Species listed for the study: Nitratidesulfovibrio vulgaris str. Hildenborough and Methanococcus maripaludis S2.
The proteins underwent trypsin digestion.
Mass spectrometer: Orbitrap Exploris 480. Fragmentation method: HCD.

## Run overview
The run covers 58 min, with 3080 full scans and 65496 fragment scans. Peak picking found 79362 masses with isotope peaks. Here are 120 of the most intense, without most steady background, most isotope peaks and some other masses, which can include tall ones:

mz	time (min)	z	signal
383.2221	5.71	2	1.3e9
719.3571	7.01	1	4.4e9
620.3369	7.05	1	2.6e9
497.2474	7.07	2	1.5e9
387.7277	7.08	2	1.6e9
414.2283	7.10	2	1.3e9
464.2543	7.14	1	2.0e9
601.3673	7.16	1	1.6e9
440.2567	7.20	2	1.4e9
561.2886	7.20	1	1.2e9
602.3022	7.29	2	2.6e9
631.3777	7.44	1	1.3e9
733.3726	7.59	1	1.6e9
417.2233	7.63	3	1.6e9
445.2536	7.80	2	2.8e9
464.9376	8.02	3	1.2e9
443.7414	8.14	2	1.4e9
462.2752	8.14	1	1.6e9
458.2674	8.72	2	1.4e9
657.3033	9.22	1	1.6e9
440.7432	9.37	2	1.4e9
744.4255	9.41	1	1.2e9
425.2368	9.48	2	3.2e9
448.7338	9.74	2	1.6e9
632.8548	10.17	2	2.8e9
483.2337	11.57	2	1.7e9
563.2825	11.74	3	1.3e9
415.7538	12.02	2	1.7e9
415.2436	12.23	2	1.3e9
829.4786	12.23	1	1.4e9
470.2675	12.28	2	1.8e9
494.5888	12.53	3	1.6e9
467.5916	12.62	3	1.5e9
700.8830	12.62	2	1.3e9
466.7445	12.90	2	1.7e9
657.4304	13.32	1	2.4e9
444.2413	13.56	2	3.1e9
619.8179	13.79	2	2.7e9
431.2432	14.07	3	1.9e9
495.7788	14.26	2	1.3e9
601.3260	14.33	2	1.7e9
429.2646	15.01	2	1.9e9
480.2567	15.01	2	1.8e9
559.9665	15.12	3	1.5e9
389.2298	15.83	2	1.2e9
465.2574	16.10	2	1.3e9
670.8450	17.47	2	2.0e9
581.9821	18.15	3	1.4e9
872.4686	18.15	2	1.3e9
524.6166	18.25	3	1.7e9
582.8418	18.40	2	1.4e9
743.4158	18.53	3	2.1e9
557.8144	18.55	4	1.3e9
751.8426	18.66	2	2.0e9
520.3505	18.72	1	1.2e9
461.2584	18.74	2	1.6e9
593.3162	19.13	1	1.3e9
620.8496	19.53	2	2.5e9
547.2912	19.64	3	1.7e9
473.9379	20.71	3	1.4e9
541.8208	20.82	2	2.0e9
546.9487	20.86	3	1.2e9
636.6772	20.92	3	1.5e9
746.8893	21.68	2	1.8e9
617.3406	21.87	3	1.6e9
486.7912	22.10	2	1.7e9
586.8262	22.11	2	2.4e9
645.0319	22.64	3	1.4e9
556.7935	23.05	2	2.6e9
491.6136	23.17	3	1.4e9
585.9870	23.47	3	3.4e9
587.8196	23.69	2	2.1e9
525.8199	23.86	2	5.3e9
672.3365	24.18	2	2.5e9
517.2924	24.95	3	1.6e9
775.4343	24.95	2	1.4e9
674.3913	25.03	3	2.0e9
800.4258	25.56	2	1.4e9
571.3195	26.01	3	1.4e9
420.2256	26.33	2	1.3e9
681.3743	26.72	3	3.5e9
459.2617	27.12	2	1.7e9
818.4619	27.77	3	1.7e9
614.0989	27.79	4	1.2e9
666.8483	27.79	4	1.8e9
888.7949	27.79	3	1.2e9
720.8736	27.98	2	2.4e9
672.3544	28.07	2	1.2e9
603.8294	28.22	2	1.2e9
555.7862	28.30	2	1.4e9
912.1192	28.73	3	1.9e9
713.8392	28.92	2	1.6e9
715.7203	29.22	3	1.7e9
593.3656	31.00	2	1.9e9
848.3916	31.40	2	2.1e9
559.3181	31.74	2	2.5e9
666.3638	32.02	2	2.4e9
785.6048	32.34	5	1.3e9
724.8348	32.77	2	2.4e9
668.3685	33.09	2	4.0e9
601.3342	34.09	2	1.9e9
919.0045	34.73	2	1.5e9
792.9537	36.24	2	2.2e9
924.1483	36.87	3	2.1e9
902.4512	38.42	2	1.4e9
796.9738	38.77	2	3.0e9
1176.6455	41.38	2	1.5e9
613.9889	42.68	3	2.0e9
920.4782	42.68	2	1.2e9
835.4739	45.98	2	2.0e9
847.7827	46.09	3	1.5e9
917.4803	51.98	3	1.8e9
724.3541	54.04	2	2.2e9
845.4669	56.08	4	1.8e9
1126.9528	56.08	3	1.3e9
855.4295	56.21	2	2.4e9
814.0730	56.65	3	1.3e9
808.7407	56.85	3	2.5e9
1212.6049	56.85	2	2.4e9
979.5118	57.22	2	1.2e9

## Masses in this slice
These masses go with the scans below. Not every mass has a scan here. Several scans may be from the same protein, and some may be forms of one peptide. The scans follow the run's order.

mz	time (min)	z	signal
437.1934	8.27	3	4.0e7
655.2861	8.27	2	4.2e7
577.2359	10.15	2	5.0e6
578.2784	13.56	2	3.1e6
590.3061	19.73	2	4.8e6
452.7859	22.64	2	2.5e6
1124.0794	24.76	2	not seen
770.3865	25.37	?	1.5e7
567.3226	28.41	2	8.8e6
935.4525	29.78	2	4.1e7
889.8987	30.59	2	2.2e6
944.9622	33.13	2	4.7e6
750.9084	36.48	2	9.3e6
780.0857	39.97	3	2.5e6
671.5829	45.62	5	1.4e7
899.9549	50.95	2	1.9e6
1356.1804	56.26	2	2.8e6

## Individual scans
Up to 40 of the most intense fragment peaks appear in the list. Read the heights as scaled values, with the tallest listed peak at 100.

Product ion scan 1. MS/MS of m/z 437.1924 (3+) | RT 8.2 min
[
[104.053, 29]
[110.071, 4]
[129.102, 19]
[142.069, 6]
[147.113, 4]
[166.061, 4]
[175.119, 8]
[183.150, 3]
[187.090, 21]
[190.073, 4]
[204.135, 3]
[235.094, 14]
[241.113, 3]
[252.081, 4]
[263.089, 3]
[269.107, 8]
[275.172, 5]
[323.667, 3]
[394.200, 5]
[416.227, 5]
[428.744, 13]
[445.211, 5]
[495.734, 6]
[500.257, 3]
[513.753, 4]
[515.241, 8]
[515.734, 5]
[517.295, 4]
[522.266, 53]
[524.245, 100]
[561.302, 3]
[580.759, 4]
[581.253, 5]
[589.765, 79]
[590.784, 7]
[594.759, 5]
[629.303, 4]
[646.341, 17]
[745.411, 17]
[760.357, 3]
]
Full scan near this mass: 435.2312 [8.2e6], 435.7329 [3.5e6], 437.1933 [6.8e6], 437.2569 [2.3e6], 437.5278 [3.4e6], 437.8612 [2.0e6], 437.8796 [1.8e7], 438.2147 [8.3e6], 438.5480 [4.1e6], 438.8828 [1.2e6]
Candidate peptides:
* MMGTNEEEGRR	99%
Fragment matches:
[
[104.053, 29] Imm-M
[110.071, 4] unknown
[129.102, 19] unknown
[142.069, 6] unknown
[147.113, 4] unknown
[166.061, 4] unknown
[175.119, 8] y(1)
[183.150, 3] unknown
[187.090, 21] unknown
[190.073, 4] unknown
[204.135, 3] unknown
[235.094, 14] a(2)
[241.113, 3] unknown
[252.081, 4] unknown
[263.089, 3] b(2)
[269.107, 8] unknown
[275.172, 5] unknown
[323.667, 3] y(5)++
[394.200, 5] unknown
[416.227, 5] unknown
[428.744, 13] unknown
[445.211, 5] y(7)++
[495.734, 6] y(8)++
[500.257, 3] y(4)-NH3
[513.753, 4] unknown
[515.241, 8] y(9)-H2O++
[515.734, 5] y(9)-NH3++
[517.295, 4] unknown
[522.266, 53] unknown
[524.245, 100] y(9)++
[561.302, 3] unknown
[580.759, 4] y(10)-H2O++
[581.253, 5] y(10)-NH3++
[589.765, 79] y(10)++
[590.784, 7] unknown
[594.759, 5] unknown
[629.303, 4] y(5)-NH3
[646.341, 17] unknown
[745.411, 17] unknown
[760.357, 3] unknown
]

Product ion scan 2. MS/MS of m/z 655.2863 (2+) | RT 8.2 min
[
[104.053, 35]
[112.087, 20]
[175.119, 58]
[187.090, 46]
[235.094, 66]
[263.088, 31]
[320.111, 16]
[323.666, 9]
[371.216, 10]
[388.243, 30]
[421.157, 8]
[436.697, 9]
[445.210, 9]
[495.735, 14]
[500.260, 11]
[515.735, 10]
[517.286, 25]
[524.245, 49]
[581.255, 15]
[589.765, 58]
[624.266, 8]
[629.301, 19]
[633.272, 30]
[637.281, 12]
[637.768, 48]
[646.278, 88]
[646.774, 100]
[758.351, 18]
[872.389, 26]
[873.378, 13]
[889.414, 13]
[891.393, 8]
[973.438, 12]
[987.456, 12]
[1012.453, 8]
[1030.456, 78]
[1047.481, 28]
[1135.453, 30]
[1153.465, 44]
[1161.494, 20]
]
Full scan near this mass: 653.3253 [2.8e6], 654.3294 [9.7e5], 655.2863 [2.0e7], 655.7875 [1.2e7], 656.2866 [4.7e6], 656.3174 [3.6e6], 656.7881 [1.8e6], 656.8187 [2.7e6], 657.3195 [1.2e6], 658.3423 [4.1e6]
The same neutral mass as scan 1, at another charge and at about the same time. The peaks in common include that scan's b(2), y(1), y(5)++, y(7)++, y(8)++, y(9)++ and y(10)++.
Candidate peptides:
* MMGTNEEEGRR	99%
Fragment matches:
[
[104.053, 35] Imm-M
[112.087, 20] Imm-R-NH3
[175.119, 58] y(1)
[187.090, 46] unknown
[235.094, 66] a(2)
[263.088, 31] b(2)
[320.111, 16] b(3)
[323.666, 9] y(5)++
[371.216, 10] y(3)-NH3
[388.243, 30] y(3)
[421.157, 8] b(4)
[436.697, 9] y(7)-NH3++
[445.210, 9] y(7)++
[495.735, 14] y(8)++
[500.260, 11] y(4)-NH3
[515.735, 10] y(9)-NH3++
[517.286, 25] y(4)
[524.245, 49] y(9)++
[581.255, 15] y(10)-NH3++
[589.765, 58] y(10)++
[624.266, 8] unknown
[629.301, 19] y(5)-NH3
[633.272, 30] unknown
[637.281, 12] unknown
[637.768, 48] unknown
[646.278, 88] precursor-H2O++
[646.774, 100] precursor-NH3++
[758.351, 18] y(6)-NH3
[872.389, 26] y(7)-NH3
[873.378, 13] unknown
[889.414, 13] y(7)
[891.393, 8] unknown
[973.438, 12] y(8)-NH3
[987.456, 12] unknown
[1012.453, 8] unknown
[1030.456, 78] y(9)-NH3
[1047.481, 28] y(9)
[1135.453, 30] b(10)
[1153.465, 44] unknown
[1161.494, 20] y(10)-NH3
]

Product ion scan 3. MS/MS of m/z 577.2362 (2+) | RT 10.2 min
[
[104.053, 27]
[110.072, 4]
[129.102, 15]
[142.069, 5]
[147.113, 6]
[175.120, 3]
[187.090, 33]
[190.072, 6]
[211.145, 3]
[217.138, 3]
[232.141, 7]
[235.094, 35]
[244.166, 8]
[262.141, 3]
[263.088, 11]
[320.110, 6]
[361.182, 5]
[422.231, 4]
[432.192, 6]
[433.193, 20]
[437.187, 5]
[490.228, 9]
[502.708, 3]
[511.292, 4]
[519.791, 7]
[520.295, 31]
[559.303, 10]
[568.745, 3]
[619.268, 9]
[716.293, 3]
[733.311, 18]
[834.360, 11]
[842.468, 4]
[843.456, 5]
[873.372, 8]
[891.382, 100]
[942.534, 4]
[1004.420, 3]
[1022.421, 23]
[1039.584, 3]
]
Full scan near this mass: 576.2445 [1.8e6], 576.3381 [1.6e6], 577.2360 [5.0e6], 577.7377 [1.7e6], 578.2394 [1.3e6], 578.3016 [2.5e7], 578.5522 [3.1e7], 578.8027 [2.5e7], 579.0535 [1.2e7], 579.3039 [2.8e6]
Relative to scan 2, this peptide measures about 156.10 Da lighter. Recurring here: scan 2's b(2), b(3) and y(1). Shifted by that mass: scan 2's y(3) to 232.141 (y(2) here), y(4) to 361.182 (y(3) here), y(7) to 733.311 (y(6) here), y(9) to 891.382 (y(8) here).
Candidate peptides:
* MMGTNEEEGR	99%
Fragment matches:
[
[104.053, 27] Imm-M
[110.072, 4] unknown
[129.102, 15] unknown
[142.069, 5] unknown
[147.113, 6] unknown
[175.120, 3] y(1)
[187.090, 33] unknown
[190.072, 6] unknown
[211.145, 3] unknown
[217.138, 3] unknown
[232.141, 7] y(2)
[235.094, 35] a(2)
[244.166, 8] unknown
[262.141, 3] unknown
[263.088, 11] b(2)
[320.110, 6] b(3)
[361.182, 5] y(3)
[422.231, 4] unknown
[432.192, 6] unknown
[433.193, 20] unknown
[437.187, 5] y(8)-H2O++
[490.228, 9] y(4)
[502.708, 3] y(9)-H2O++
[511.292, 4] unknown
[519.791, 7] unknown
[520.295, 31] unknown
[559.303, 10] unknown
[568.745, 3] unknown
[619.268, 9] y(5)
[716.293, 3] unknown
[733.311, 18] y(6)
[834.360, 11] y(7)
[842.468, 4] unknown
[843.456, 5] unknown
[873.372, 8] y(8)-H2O
[891.382, 100] y(8)
[942.534, 4] unknown
[1004.420, 3] unknown
[1022.421, 23] y(9)
[1039.584, 3] unknown
]

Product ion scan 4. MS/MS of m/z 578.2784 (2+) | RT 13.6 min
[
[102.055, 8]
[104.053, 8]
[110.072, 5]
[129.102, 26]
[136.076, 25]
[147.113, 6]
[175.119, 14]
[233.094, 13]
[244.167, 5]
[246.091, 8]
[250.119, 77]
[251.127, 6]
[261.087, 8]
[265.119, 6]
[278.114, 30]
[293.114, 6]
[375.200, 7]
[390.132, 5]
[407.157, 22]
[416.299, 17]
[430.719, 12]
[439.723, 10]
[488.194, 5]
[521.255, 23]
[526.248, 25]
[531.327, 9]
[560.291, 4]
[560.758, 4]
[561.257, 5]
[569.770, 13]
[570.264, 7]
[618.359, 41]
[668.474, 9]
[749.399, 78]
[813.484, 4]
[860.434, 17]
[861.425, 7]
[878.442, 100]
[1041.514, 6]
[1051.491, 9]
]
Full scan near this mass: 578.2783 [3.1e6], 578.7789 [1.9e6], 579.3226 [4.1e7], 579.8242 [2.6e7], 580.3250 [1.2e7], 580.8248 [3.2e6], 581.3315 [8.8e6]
Candidate peptides:
* NYEMSDKIR	99%
Fragment matches:
[
[102.055, 8] Imm-E
[104.053, 8] Imm-M
[110.072, 5] unknown
[129.102, 26] unknown
[136.076, 25] Imm-Y
[147.113, 6] unknown
[175.119, 14] y(1)
[233.094, 13] unknown
[244.167, 5] unknown
[246.091, 8] unknown
[250.119, 77] a(2)
[251.127, 6] unknown
[261.087, 8] b(2)-NH3
[265.119, 6] int. YE-CO
[278.114, 30] b(2)
[293.114, 6] int. YE
[375.200, 7] y(6)++
[390.132, 5] b(3)-NH3
[407.157, 22] b(3)
[416.299, 17] y(3)
[430.719, 12] y(7)-H2O++
[439.723, 10] y(7)++
[488.194, 5] unknown
[521.255, 23] y(8)++
[526.248, 25] unknown
[531.327, 9] y(4)
[560.291, 4] unknown
[560.758, 4] unknown
[561.257, 5] unknown
[569.770, 13] precursor-NH3++
[570.264, 7] unknown
[618.359, 41] y(5)
[668.474, 9] unknown
[749.399, 78] y(6)
[813.484, 4] unknown
[860.434, 17] y(7)-H2O
[861.425, 7] unknown
[878.442, 100] y(7)
[1041.514, 6] y(8)
[1051.491, 9] unknown
]

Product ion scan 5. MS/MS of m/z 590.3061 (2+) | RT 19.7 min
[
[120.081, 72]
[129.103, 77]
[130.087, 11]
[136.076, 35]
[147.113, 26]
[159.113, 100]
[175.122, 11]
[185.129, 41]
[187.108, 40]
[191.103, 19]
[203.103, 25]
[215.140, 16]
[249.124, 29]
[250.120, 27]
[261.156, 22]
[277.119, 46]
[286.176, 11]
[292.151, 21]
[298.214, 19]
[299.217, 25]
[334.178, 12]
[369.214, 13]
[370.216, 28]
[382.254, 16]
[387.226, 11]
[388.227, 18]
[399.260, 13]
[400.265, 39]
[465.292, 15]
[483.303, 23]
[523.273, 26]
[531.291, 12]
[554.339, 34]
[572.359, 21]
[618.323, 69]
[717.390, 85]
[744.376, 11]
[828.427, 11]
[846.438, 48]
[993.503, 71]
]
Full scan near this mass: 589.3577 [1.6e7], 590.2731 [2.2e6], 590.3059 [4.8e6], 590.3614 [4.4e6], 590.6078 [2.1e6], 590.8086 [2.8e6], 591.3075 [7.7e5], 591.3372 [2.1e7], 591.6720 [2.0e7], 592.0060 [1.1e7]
Candidate peptides:
* SVFEVSNGVNK	99%
Fragment matches:
[
[120.081, 72] Imm-F
[129.103, 77] y(1)-H2O
[130.087, 11] y(1)-NH3
[136.076, 35] unknown
[147.113, 26] y(1)
[159.113, 100] a(2)
[175.122, 11] unknown
[185.129, 41] unknown
[187.108, 40] b(2)
[191.103, 19] unknown
[203.103, 25] unknown
[215.140, 16] unknown
[249.124, 29] int. FE-CO
[250.120, 27] unknown
[261.156, 22] y(2)
[277.119, 46] int. FE
[286.176, 11] unknown
[292.151, 21] unknown
[298.214, 19] unknown
[299.217, 25] unknown
[334.178, 12] b(3)
[369.214, 13] unknown
[370.216, 28] unknown
[382.254, 16] unknown
[387.226, 11] unknown
[388.227, 18] unknown
[399.260, 13] unknown
[400.265, 39] unknown
[465.292, 15] unknown
[483.303, 23] unknown
[523.273, 26] unknown
[531.291, 12] y(5)
[554.339, 34] unknown
[572.359, 21] unknown
[618.323, 69] y(6)
[717.390, 85] y(7)
[744.376, 11] unknown
[828.427, 11] y(8)-H2O
[846.438, 48] y(8)
[993.503, 71] y(9)
]

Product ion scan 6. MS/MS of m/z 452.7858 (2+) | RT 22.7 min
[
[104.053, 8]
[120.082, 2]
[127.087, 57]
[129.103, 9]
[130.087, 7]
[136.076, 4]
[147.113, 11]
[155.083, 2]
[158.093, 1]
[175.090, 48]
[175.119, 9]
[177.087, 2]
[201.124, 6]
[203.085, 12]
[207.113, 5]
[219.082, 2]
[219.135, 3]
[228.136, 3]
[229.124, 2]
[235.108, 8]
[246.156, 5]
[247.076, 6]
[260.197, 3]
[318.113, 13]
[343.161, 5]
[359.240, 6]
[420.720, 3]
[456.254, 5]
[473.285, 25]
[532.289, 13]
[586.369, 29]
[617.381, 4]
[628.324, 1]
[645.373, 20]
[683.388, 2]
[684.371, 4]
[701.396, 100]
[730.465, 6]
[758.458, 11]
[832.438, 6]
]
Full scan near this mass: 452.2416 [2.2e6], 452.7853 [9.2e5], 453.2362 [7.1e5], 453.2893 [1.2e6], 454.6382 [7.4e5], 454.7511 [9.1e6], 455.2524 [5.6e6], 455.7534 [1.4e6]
Candidate peptides:
* RVFELLK	30%
Fragment matches:
[
[104.053, 8] unknown
[120.082, 2] Imm-F
[127.087, 57] unknown
[129.103, 9] y(1)-H2O
[130.087, 7] y(1)-NH3
[136.076, 4] unknown
[147.113, 11] y(1)
[155.083, 2] unknown
[158.093, 1] unknown
[175.090, 48] unknown
[175.119, 9] unknown
[177.087, 2] unknown
[201.124, 6] unknown
[203.085, 12] unknown
[207.113, 5] unknown
[219.082, 2] unknown
[219.135, 3] unknown
[228.136, 3] unknown
[229.124, 2] unknown
[235.108, 8] unknown
[246.156, 5] unknown
[247.076, 6] unknown
[260.197, 3] y(2)
[318.113, 13] unknown
[343.161, 5] unknown
[359.240, 6] unknown
[420.720, 3] unknown
[456.254, 5] unknown
[473.285, 25] unknown
[532.289, 13] b(4)
[586.369, 29] unknown
[617.381, 4] a(5)
[628.324, 1] unknown
[645.373, 20] b(5)
[683.388, 2] unknown
[684.371, 4] unknown
[701.396, 100] unknown
[730.465, 6] a(6)
[758.458, 11] b(6)
[832.438, 6] unknown
]

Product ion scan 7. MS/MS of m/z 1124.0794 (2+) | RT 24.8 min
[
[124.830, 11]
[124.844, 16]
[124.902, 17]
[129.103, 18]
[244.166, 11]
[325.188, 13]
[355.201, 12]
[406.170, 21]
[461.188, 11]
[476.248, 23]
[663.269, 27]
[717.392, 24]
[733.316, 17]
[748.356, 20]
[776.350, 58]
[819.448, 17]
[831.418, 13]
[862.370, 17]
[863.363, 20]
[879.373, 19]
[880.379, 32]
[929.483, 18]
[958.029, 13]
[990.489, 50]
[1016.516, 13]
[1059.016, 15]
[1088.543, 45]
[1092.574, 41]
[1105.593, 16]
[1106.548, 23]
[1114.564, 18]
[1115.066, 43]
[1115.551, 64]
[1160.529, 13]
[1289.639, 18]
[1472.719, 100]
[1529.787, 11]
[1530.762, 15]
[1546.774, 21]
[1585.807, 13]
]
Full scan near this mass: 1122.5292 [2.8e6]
Candidate peptides:
* LTQIEGLENRYPDQISGGQK via the M+1 peak	85%
Fragment matches:
[
[124.830, 11] unknown
[124.844, 16] unknown
[124.902, 17] unknown
[129.103, 18] y(1)-H2O
[244.166, 11] unknown
[325.188, 13] b(3)-H2O
[355.201, 12] unknown
[406.170, 21] unknown
[461.188, 11] unknown
[476.248, 23] y(5)
[663.269, 27] unknown
[717.392, 24] y(7)
[733.316, 17] unknown
[748.356, 20] unknown
[776.350, 58] unknown
[819.448, 17] unknown
[831.418, 13] y(15)++
[862.370, 17] unknown
[863.363, 20] unknown
[879.373, 19] unknown
[880.379, 32] unknown
[929.483, 18] y(9)
[958.029, 13] unknown
[990.489, 50] unknown
[1016.516, 13] y(18)++
[1059.016, 15] unknown
[1088.543, 45] unknown
[1092.574, 41] unknown
[1105.593, 16] unknown
[1106.548, 23] unknown
[1114.564, 18] precursor-H2O++
[1115.066, 43] precursor-NH3++
[1115.551, 64] unknown
[1160.529, 13] unknown
[1289.639, 18] unknown
[1472.719, 100] unknown
[1529.787, 11] b(13)
[1530.762, 15] unknown
[1546.774, 21] unknown
[1585.807, 13] unknown
]

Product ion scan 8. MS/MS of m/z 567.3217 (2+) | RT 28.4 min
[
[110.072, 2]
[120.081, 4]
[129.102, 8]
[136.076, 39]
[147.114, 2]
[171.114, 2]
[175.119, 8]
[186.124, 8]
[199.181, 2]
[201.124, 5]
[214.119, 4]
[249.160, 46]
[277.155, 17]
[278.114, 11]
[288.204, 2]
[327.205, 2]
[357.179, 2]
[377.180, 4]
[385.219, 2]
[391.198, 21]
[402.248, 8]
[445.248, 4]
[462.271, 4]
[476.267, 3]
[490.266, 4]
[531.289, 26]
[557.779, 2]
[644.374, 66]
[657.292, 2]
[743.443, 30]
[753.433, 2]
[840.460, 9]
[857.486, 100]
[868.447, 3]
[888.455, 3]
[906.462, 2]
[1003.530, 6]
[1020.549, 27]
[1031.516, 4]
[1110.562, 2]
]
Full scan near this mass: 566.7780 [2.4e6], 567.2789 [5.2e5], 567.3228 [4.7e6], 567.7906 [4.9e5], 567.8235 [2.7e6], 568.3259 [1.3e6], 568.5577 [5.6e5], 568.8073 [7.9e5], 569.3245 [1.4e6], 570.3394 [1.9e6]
Candidate peptides:
* IYNVIENIR	99%
Fragment matches:
[
[110.072, 2] unknown
[120.081, 4] unknown
[129.102, 8] unknown
[136.076, 39] Imm-Y
[147.114, 2] unknown
[171.114, 2] unknown
[175.119, 8] y(1)
[186.124, 8] int. NV-CO
[199.181, 2] unknown
[201.124, 5] unknown
[214.119, 4] int. NV
[249.160, 46] a(2)
[277.155, 17] b(2)
[278.114, 11] int. YN
[288.204, 2] y(2)
[327.205, 2] int. NVI
[357.179, 2] int. IEN
[377.180, 4] int. YNV
[385.219, 2] y(3)-NH3
[391.198, 21] b(3)
[402.248, 8] y(3)
[445.248, 4] unknown
[462.271, 4] a(4)
[476.267, 3] unknown
[490.266, 4] b(4)
[531.289, 26] y(4)
[557.779, 2] unknown
[644.374, 66] y(5)
[657.292, 2] unknown
[743.443, 30] y(6)
[753.433, 2] unknown
[840.460, 9] y(7)-NH3
[857.486, 100] y(7)
[868.447, 3] unknown
[888.455, 3] unknown
[906.462, 2] unknown
[1003.530, 6] y(8)-NH3
[1020.549, 27] y(8)
[1031.516, 4] unknown
[1110.562, 2] unknown
]

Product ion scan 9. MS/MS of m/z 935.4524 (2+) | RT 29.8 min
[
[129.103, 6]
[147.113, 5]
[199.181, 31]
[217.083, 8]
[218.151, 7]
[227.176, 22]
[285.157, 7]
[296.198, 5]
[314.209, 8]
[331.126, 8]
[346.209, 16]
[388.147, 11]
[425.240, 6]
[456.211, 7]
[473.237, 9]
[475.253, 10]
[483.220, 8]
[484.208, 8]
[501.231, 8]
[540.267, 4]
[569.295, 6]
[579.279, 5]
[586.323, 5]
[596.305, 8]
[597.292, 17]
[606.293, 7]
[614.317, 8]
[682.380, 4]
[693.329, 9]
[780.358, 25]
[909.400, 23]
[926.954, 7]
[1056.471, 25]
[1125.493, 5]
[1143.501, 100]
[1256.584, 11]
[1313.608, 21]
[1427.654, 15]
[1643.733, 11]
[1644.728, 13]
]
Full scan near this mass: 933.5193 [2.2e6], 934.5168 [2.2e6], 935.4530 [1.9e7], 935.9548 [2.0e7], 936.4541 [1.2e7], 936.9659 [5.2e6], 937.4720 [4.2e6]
Candidate peptides:
* ILSENGISFESSMEGAAK	99%
Fragment matches:
[
[129.103, 6] y(1)-H2O
[147.113, 5] y(1)
[199.181, 31] a(2)
[217.083, 8] int. SE
[218.151, 7] y(2)
[227.176, 22] b(2)
[285.157, 7] int. NGI
[296.198, 5] b(3)-H2O
[314.209, 8] b(3)
[331.126, 8] int. SEN
[346.209, 16] y(4)
[388.147, 11] int. SENG
[425.240, 6] b(4)-H2O
[456.211, 7] unknown
[473.237, 9] unknown
[475.253, 10] y(5)
[483.220, 8] unknown
[484.208, 8] unknown
[501.231, 8] unknown
[540.267, 4] b(5)-NH3
[569.295, 6] unknown
[579.279, 5] unknown
[586.323, 5] a(6)
[596.305, 8] b(6)-H2O
[597.292, 17] b(6)-NH3
[606.293, 7] y(6)
[614.317, 8] b(6)
[682.380, 4] unknown
[693.329, 9] y(7)
[780.358, 25] y(8)
[909.400, 23] y(9)
[926.954, 7] unknown
[1056.471, 25] y(10)
[1125.493, 5] y(11)-H2O
[1143.501, 100] y(11)
[1256.584, 11] y(12)
[1313.608, 21] y(13)
[1427.654, 15] y(14)
[1643.733, 11] y(16)
[1644.728, 13] y(16) iso1
]

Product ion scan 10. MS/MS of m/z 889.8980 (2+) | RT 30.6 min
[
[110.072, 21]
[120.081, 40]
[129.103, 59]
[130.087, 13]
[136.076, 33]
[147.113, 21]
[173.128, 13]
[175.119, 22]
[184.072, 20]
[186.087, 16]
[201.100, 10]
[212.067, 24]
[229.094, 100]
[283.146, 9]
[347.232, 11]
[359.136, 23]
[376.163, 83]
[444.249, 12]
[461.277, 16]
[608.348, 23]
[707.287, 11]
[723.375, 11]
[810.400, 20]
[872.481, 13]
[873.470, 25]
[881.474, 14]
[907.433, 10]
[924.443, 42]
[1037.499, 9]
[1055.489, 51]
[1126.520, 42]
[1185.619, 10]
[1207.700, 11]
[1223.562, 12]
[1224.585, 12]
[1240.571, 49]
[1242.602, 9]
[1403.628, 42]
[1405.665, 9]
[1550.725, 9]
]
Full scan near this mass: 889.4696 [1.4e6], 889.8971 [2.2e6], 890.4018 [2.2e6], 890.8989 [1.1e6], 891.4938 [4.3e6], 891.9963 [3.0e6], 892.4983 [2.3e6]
Candidate peptides:
* NNFYNAMNSDFNTVK	99%
Fragment matches:
[
[110.072, 21] unknown
[120.081, 40] Imm-F
[129.103, 59] y(1)-H2O
[130.087, 13] y(1)-NH3
[136.076, 33] Imm-Y
[147.113, 21] y(1)
[173.128, 13] unknown
[175.119, 22] unknown
[184.072, 20] unknown
[186.087, 16] int. NA
[201.100, 10] a(2)
[212.067, 24] b(2)-NH3
[229.094, 100] b(2)
[283.146, 9] unknown
[347.232, 11] y(3)
[359.136, 23] b(3)-NH3
[376.163, 83] b(3)
[444.249, 12] y(4)-NH3
[461.277, 16] y(4)
[608.348, 23] y(5)
[707.287, 11] b(6)-NH3
[723.375, 11] y(6)
[810.400, 20] y(7)
[872.481, 13] unknown
[873.470, 25] unknown
[881.474, 14] unknown
[907.433, 10] y(8)-NH3
[924.443, 42] y(8)
[1037.499, 9] unknown
[1055.489, 51] y(9)
[1126.520, 42] y(10)
[1185.619, 10] unknown
[1207.700, 11] unknown
[1223.562, 12] unknown
[1224.585, 12] unknown
[1240.571, 49] y(11)
[1242.602, 9] unknown
[1403.628, 42] y(12)
[1405.665, 9] unknown
[1550.725, 9] y(13)
]

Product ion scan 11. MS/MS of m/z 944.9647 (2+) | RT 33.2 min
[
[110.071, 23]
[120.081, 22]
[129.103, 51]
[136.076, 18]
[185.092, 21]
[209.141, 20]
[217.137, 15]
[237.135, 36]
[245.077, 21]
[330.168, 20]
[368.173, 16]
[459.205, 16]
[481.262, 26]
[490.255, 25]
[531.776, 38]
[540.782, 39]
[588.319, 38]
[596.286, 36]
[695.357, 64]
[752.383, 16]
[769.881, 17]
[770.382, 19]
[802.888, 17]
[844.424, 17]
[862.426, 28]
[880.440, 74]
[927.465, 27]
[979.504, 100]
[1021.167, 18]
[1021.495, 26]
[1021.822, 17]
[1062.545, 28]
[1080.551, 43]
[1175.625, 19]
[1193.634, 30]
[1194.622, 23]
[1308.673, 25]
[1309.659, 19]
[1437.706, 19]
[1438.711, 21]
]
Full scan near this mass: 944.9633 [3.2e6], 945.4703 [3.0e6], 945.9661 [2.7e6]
Candidate peptides:
* MILEIDIEKDYYESK	60%
* KVYENIFNEFNDISR via the M+1 peak	15%
Fragment matches (top candidate):
[
[110.071, 23] unknown
[120.081, 22] unknown
[129.103, 51] y(1)-H2O
[136.076, 18] Imm-Y
[185.092, 21] unknown
[209.141, 20] unknown
[217.137, 15] a(2)
[237.135, 36] unknown
[245.077, 21] unknown
[330.168, 20] unknown
[368.173, 16] unknown
[459.205, 16] unknown
[481.262, 26] unknown
[490.255, 25] unknown
[531.776, 38] unknown
[540.782, 39] unknown
[588.319, 38] unknown
[596.286, 36] unknown
[695.357, 64] unknown
[752.383, 16] unknown
[769.881, 17] unknown
[770.382, 19] unknown
[802.888, 17] unknown
[844.424, 17] unknown
[862.426, 28] unknown
[880.440, 74] unknown
[927.465, 27] unknown
[979.504, 100] unknown
[1021.167, 18] unknown
[1021.495, 26] unknown
[1021.822, 17] unknown
[1062.545, 28] unknown
[1080.551, 43] unknown
[1175.625, 19] unknown
[1193.634, 30] unknown
[1194.622, 23] unknown
[1308.673, 25] unknown
[1309.659, 19] unknown
[1437.706, 19] unknown
[1438.711, 21] unknown
]

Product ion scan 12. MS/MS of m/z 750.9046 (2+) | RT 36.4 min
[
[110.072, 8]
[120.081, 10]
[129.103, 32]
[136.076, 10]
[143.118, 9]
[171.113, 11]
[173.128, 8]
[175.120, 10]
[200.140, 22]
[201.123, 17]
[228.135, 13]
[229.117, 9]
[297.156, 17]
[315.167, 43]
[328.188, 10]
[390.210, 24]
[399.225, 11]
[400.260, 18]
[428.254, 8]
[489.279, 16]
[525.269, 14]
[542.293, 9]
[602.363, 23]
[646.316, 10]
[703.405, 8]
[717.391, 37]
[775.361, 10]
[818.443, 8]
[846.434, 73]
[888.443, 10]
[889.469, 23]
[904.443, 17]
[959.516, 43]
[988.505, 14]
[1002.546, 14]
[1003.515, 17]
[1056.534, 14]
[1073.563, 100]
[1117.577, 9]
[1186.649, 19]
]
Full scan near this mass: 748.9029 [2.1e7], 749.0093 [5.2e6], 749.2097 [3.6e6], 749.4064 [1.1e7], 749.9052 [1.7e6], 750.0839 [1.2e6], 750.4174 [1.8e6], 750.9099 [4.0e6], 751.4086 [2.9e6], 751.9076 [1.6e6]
Candidate peptides:
* LSNINLEDLVSGAR	99%
Fragment matches:
[
[110.072, 8] unknown
[120.081, 10] unknown
[129.103, 32] unknown
[136.076, 10] unknown
[143.118, 9] unknown
[171.113, 11] unknown
[173.128, 8] a(2)
[175.120, 10] y(1)
[200.140, 22] int. NI-CO
[201.123, 17] b(2)
[228.135, 13] int. NI
[229.117, 9] int. DL
[297.156, 17] b(3)-H2O
[315.167, 43] b(3)
[328.188, 10] int. DLV
[390.210, 24] y(4)
[399.225, 11] unknown
[400.260, 18] a(4)
[428.254, 8] b(4)
[489.279, 16] y(5)
[525.269, 14] b(5)-NH3
[542.293, 9] b(5)
[602.363, 23] y(6)
[646.316, 10] unknown
[703.405, 8] unknown
[717.391, 37] y(7)
[775.361, 10] unknown
[818.443, 8] unknown
[846.434, 73] y(8)
[888.443, 10] unknown
[889.469, 23] unknown
[904.443, 17] unknown
[959.516, 43] y(9)
[988.505, 14] unknown
[1002.546, 14] unknown
[1003.515, 17] unknown
[1056.534, 14] y(10)-NH3
[1073.563, 100] y(10)
[1117.577, 9] unknown
[1186.649, 19] y(11)
]

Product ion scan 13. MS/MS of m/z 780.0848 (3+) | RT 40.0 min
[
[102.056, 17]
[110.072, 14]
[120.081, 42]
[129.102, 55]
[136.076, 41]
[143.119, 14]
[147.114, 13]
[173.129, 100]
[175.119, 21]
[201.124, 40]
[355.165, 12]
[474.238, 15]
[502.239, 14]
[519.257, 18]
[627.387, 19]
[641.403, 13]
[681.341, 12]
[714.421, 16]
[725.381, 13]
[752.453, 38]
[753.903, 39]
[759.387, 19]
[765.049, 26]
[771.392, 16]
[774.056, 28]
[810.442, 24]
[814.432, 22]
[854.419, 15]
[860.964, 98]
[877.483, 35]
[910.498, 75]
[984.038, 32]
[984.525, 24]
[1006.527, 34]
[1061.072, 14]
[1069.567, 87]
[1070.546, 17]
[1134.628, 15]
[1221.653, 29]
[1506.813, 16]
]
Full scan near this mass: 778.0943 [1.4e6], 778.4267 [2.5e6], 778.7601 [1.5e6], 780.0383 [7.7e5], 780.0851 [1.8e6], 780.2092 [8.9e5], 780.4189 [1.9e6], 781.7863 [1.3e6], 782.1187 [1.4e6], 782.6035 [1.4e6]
Candidate peptides:
* SLGNFVTIGDISKEYSPEILR	99%
Fragment matches:
[
[102.056, 17] Imm-E
[110.072, 14] unknown
[120.081, 42] Imm-F
[129.102, 55] unknown
[136.076, 41] Imm-Y
[143.119, 14] unknown
[147.114, 13] unknown
[173.129, 100] a(2)
[175.119, 21] y(1)
[201.124, 40] b(2)
[355.165, 12] b(4)-NH3
[474.238, 15] unknown
[502.239, 14] b(5)-NH3
[519.257, 18] b(5)
[627.387, 19] y(5)
[641.403, 13] unknown
[681.341, 12] unknown
[714.421, 16] y(6)
[725.381, 13] y(12)++
[752.453, 38] unknown
[753.903, 39] y(13)++
[759.387, 19] unknown
[765.049, 26] unknown
[771.392, 16] unknown
[774.056, 28] unknown
[810.442, 24] y(14)++
[814.432, 22] unknown
[854.419, 15] unknown
[860.964, 98] y(15)++
[877.483, 35] y(7)
[910.498, 75] y(16)++
[984.038, 32] y(17)++
[984.525, 24] unknown
[1006.527, 34] y(8)
[1061.072, 14] unknown
[1069.567, 87] y(19)++
[1070.546, 17] unknown
[1134.628, 15] y(9)
[1221.653, 29] y(10)
[1506.813, 16] y(13)
]

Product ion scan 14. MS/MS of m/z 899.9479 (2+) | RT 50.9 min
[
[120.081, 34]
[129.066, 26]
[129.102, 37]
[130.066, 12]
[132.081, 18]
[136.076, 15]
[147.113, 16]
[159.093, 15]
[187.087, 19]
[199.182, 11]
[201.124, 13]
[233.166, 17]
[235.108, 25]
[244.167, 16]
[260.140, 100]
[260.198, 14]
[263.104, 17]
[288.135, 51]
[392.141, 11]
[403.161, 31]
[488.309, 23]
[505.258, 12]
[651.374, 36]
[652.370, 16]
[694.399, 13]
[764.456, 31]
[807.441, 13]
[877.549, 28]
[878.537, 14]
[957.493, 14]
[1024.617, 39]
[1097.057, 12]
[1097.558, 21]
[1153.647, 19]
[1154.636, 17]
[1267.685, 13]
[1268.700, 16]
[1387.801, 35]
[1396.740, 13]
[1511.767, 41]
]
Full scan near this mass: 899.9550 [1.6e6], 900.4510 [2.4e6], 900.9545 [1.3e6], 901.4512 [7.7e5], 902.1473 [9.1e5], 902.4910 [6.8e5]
Candidate peptides:
* TWDENEFLLYDILK	99%
Fragment matches:
[
[120.081, 34] Imm-F
[129.066, 26] unknown
[129.102, 37] y(1)-H2O
[130.066, 12] unknown
[132.081, 18] unknown
[136.076, 15] Imm-Y
[147.113, 16] y(1)
[159.093, 15] Imm-W
[187.087, 19] unknown
[199.182, 11] unknown
[201.124, 13] unknown
[233.166, 17] unknown
[235.108, 25] unknown
[244.167, 16] unknown
[260.140, 100] a(2)
[260.198, 14] y(2)
[263.104, 17] unknown
[288.135, 51] b(2)
[392.141, 11] unknown
[403.161, 31] b(3)
[488.309, 23] y(4)
[505.258, 12] unknown
[651.374, 36] y(5)
[652.370, 16] unknown
[694.399, 13] unknown
[764.456, 31] y(6)
[807.441, 13] unknown
[877.549, 28] y(7)
[878.537, 14] unknown
[957.493, 14] unknown
[1024.617, 39] y(8)
[1097.057, 12] unknown
[1097.558, 21] unknown
[1153.647, 19] y(9)
[1154.636, 17] unknown
[1267.685, 13] y(10)
[1268.700, 16] unknown
[1387.801, 35] unknown
[1396.740, 13] y(11)
[1511.767, 41] y(12)
]

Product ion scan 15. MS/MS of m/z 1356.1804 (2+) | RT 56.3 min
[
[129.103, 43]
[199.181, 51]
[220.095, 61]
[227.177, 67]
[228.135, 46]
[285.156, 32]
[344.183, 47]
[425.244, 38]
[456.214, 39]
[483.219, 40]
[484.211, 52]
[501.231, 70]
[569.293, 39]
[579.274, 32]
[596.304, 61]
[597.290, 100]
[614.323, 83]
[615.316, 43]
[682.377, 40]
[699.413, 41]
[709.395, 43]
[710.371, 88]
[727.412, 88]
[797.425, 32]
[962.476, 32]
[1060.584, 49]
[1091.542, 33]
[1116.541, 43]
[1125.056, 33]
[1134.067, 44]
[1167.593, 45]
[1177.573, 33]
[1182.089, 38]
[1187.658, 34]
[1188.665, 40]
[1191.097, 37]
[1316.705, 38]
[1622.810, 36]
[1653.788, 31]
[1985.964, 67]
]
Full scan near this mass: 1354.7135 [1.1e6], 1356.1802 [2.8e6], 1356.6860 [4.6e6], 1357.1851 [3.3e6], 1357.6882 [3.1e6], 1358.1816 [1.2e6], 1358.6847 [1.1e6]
Compared with scan 9, the neutral mass is about 841.46 Da heavier. Recurring here: scan 9's b(2) and b(6). Shifted by that mass: scan 9's y(4) to 1187.658 (y(12) here), y(5) to 1316.705 (y(13) here).
Candidate peptides:
* ILSENGISFESSMEGAAKALTELINS	90%
Fragment matches:
[
[129.103, 43] unknown
[199.181, 51] a(2)
[220.095, 61] y(2)
[227.177, 67] b(2)
[228.135, 46] int. IN
[285.156, 32] int. NGI
[344.183, 47] int. LTE
[425.244, 38] b(4)-H2O
[456.214, 39] unknown
[483.219, 40] unknown
[484.211, 52] unknown
[501.231, 70] unknown
[569.293, 39] unknown
[579.274, 32] unknown
[596.304, 61] b(6)-H2O
[597.290, 100] b(6)-NH3
[614.323, 83] b(6)
[615.316, 43] unknown
[682.377, 40] unknown
[699.413, 41] unknown
[709.395, 43] b(7)-H2O
[710.371, 88] b(7)-NH3
[727.412, 88] b(7)
[797.425, 32] unknown
[962.476, 32] unknown
[1060.584, 49] unknown
[1091.542, 33] unknown
[1116.541, 43] unknown
[1125.056, 33] b(22)-NH3++
[1134.067, 44] unknown
[1167.593, 45] unknown
[1177.573, 33] b(11)
[1182.089, 38] unknown
[1187.658, 34] y(12)
[1188.665, 40] y(12) iso1
[1191.097, 37] unknown
[1316.705, 38] y(13)
[1622.810, 36] unknown
[1653.788, 31] unknown
[1985.964, 67] unknown
]

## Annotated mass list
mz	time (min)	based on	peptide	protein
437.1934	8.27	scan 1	MMGTNEEEGRR	sucC
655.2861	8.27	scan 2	MMGTNEEEGRR	sucC
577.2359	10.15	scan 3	MMGTNEEEGR	sucC
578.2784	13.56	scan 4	NYEMSDKIR	cysS
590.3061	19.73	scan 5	SVFEVSNGVNK	cysS
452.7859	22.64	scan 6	RVFELLK (only a guess)	modC, if the peptide is right
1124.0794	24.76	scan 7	LTQIEGLENRYPDQISGGQK via the M+1 peak	modC
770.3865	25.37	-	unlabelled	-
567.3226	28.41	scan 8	IYNVIENIR	cysS
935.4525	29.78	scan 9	ILSENGISFESSMEGAAK	sucC
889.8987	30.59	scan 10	NNFYNAMNSDFNTVK	cysS
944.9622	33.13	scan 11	MILEIDIEKDYYESK (uncertain)	modC, if the peptide is right
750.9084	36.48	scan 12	LSNINLEDLVSGAR	cysS
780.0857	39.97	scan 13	SLGNFVTIGDISKEYSPEILR	cysS
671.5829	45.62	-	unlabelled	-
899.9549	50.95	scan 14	TWDENEFLLYDILK	cysS
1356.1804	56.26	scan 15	ILSENGISFESSMEGAAKALTELINS	sucC

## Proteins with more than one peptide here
- Scans 1, 2, 3, 9 and 15: 4 peptides of Succinate-CoA ligase (ADP-forming), beta chain (sucC, Q6LY86). These scans cover residues 326-362 of its 362 residues.
- Scans 4, 5, 8, 10, 12, 13 and 14: 7 peptides of Cysteine--tRNA ligase (cysS, Q6LYD1). These scans cover residues 154-167, 269-289, 318-326, 337-350, 354-368, 372-382 and 443-451 of its 476 residues.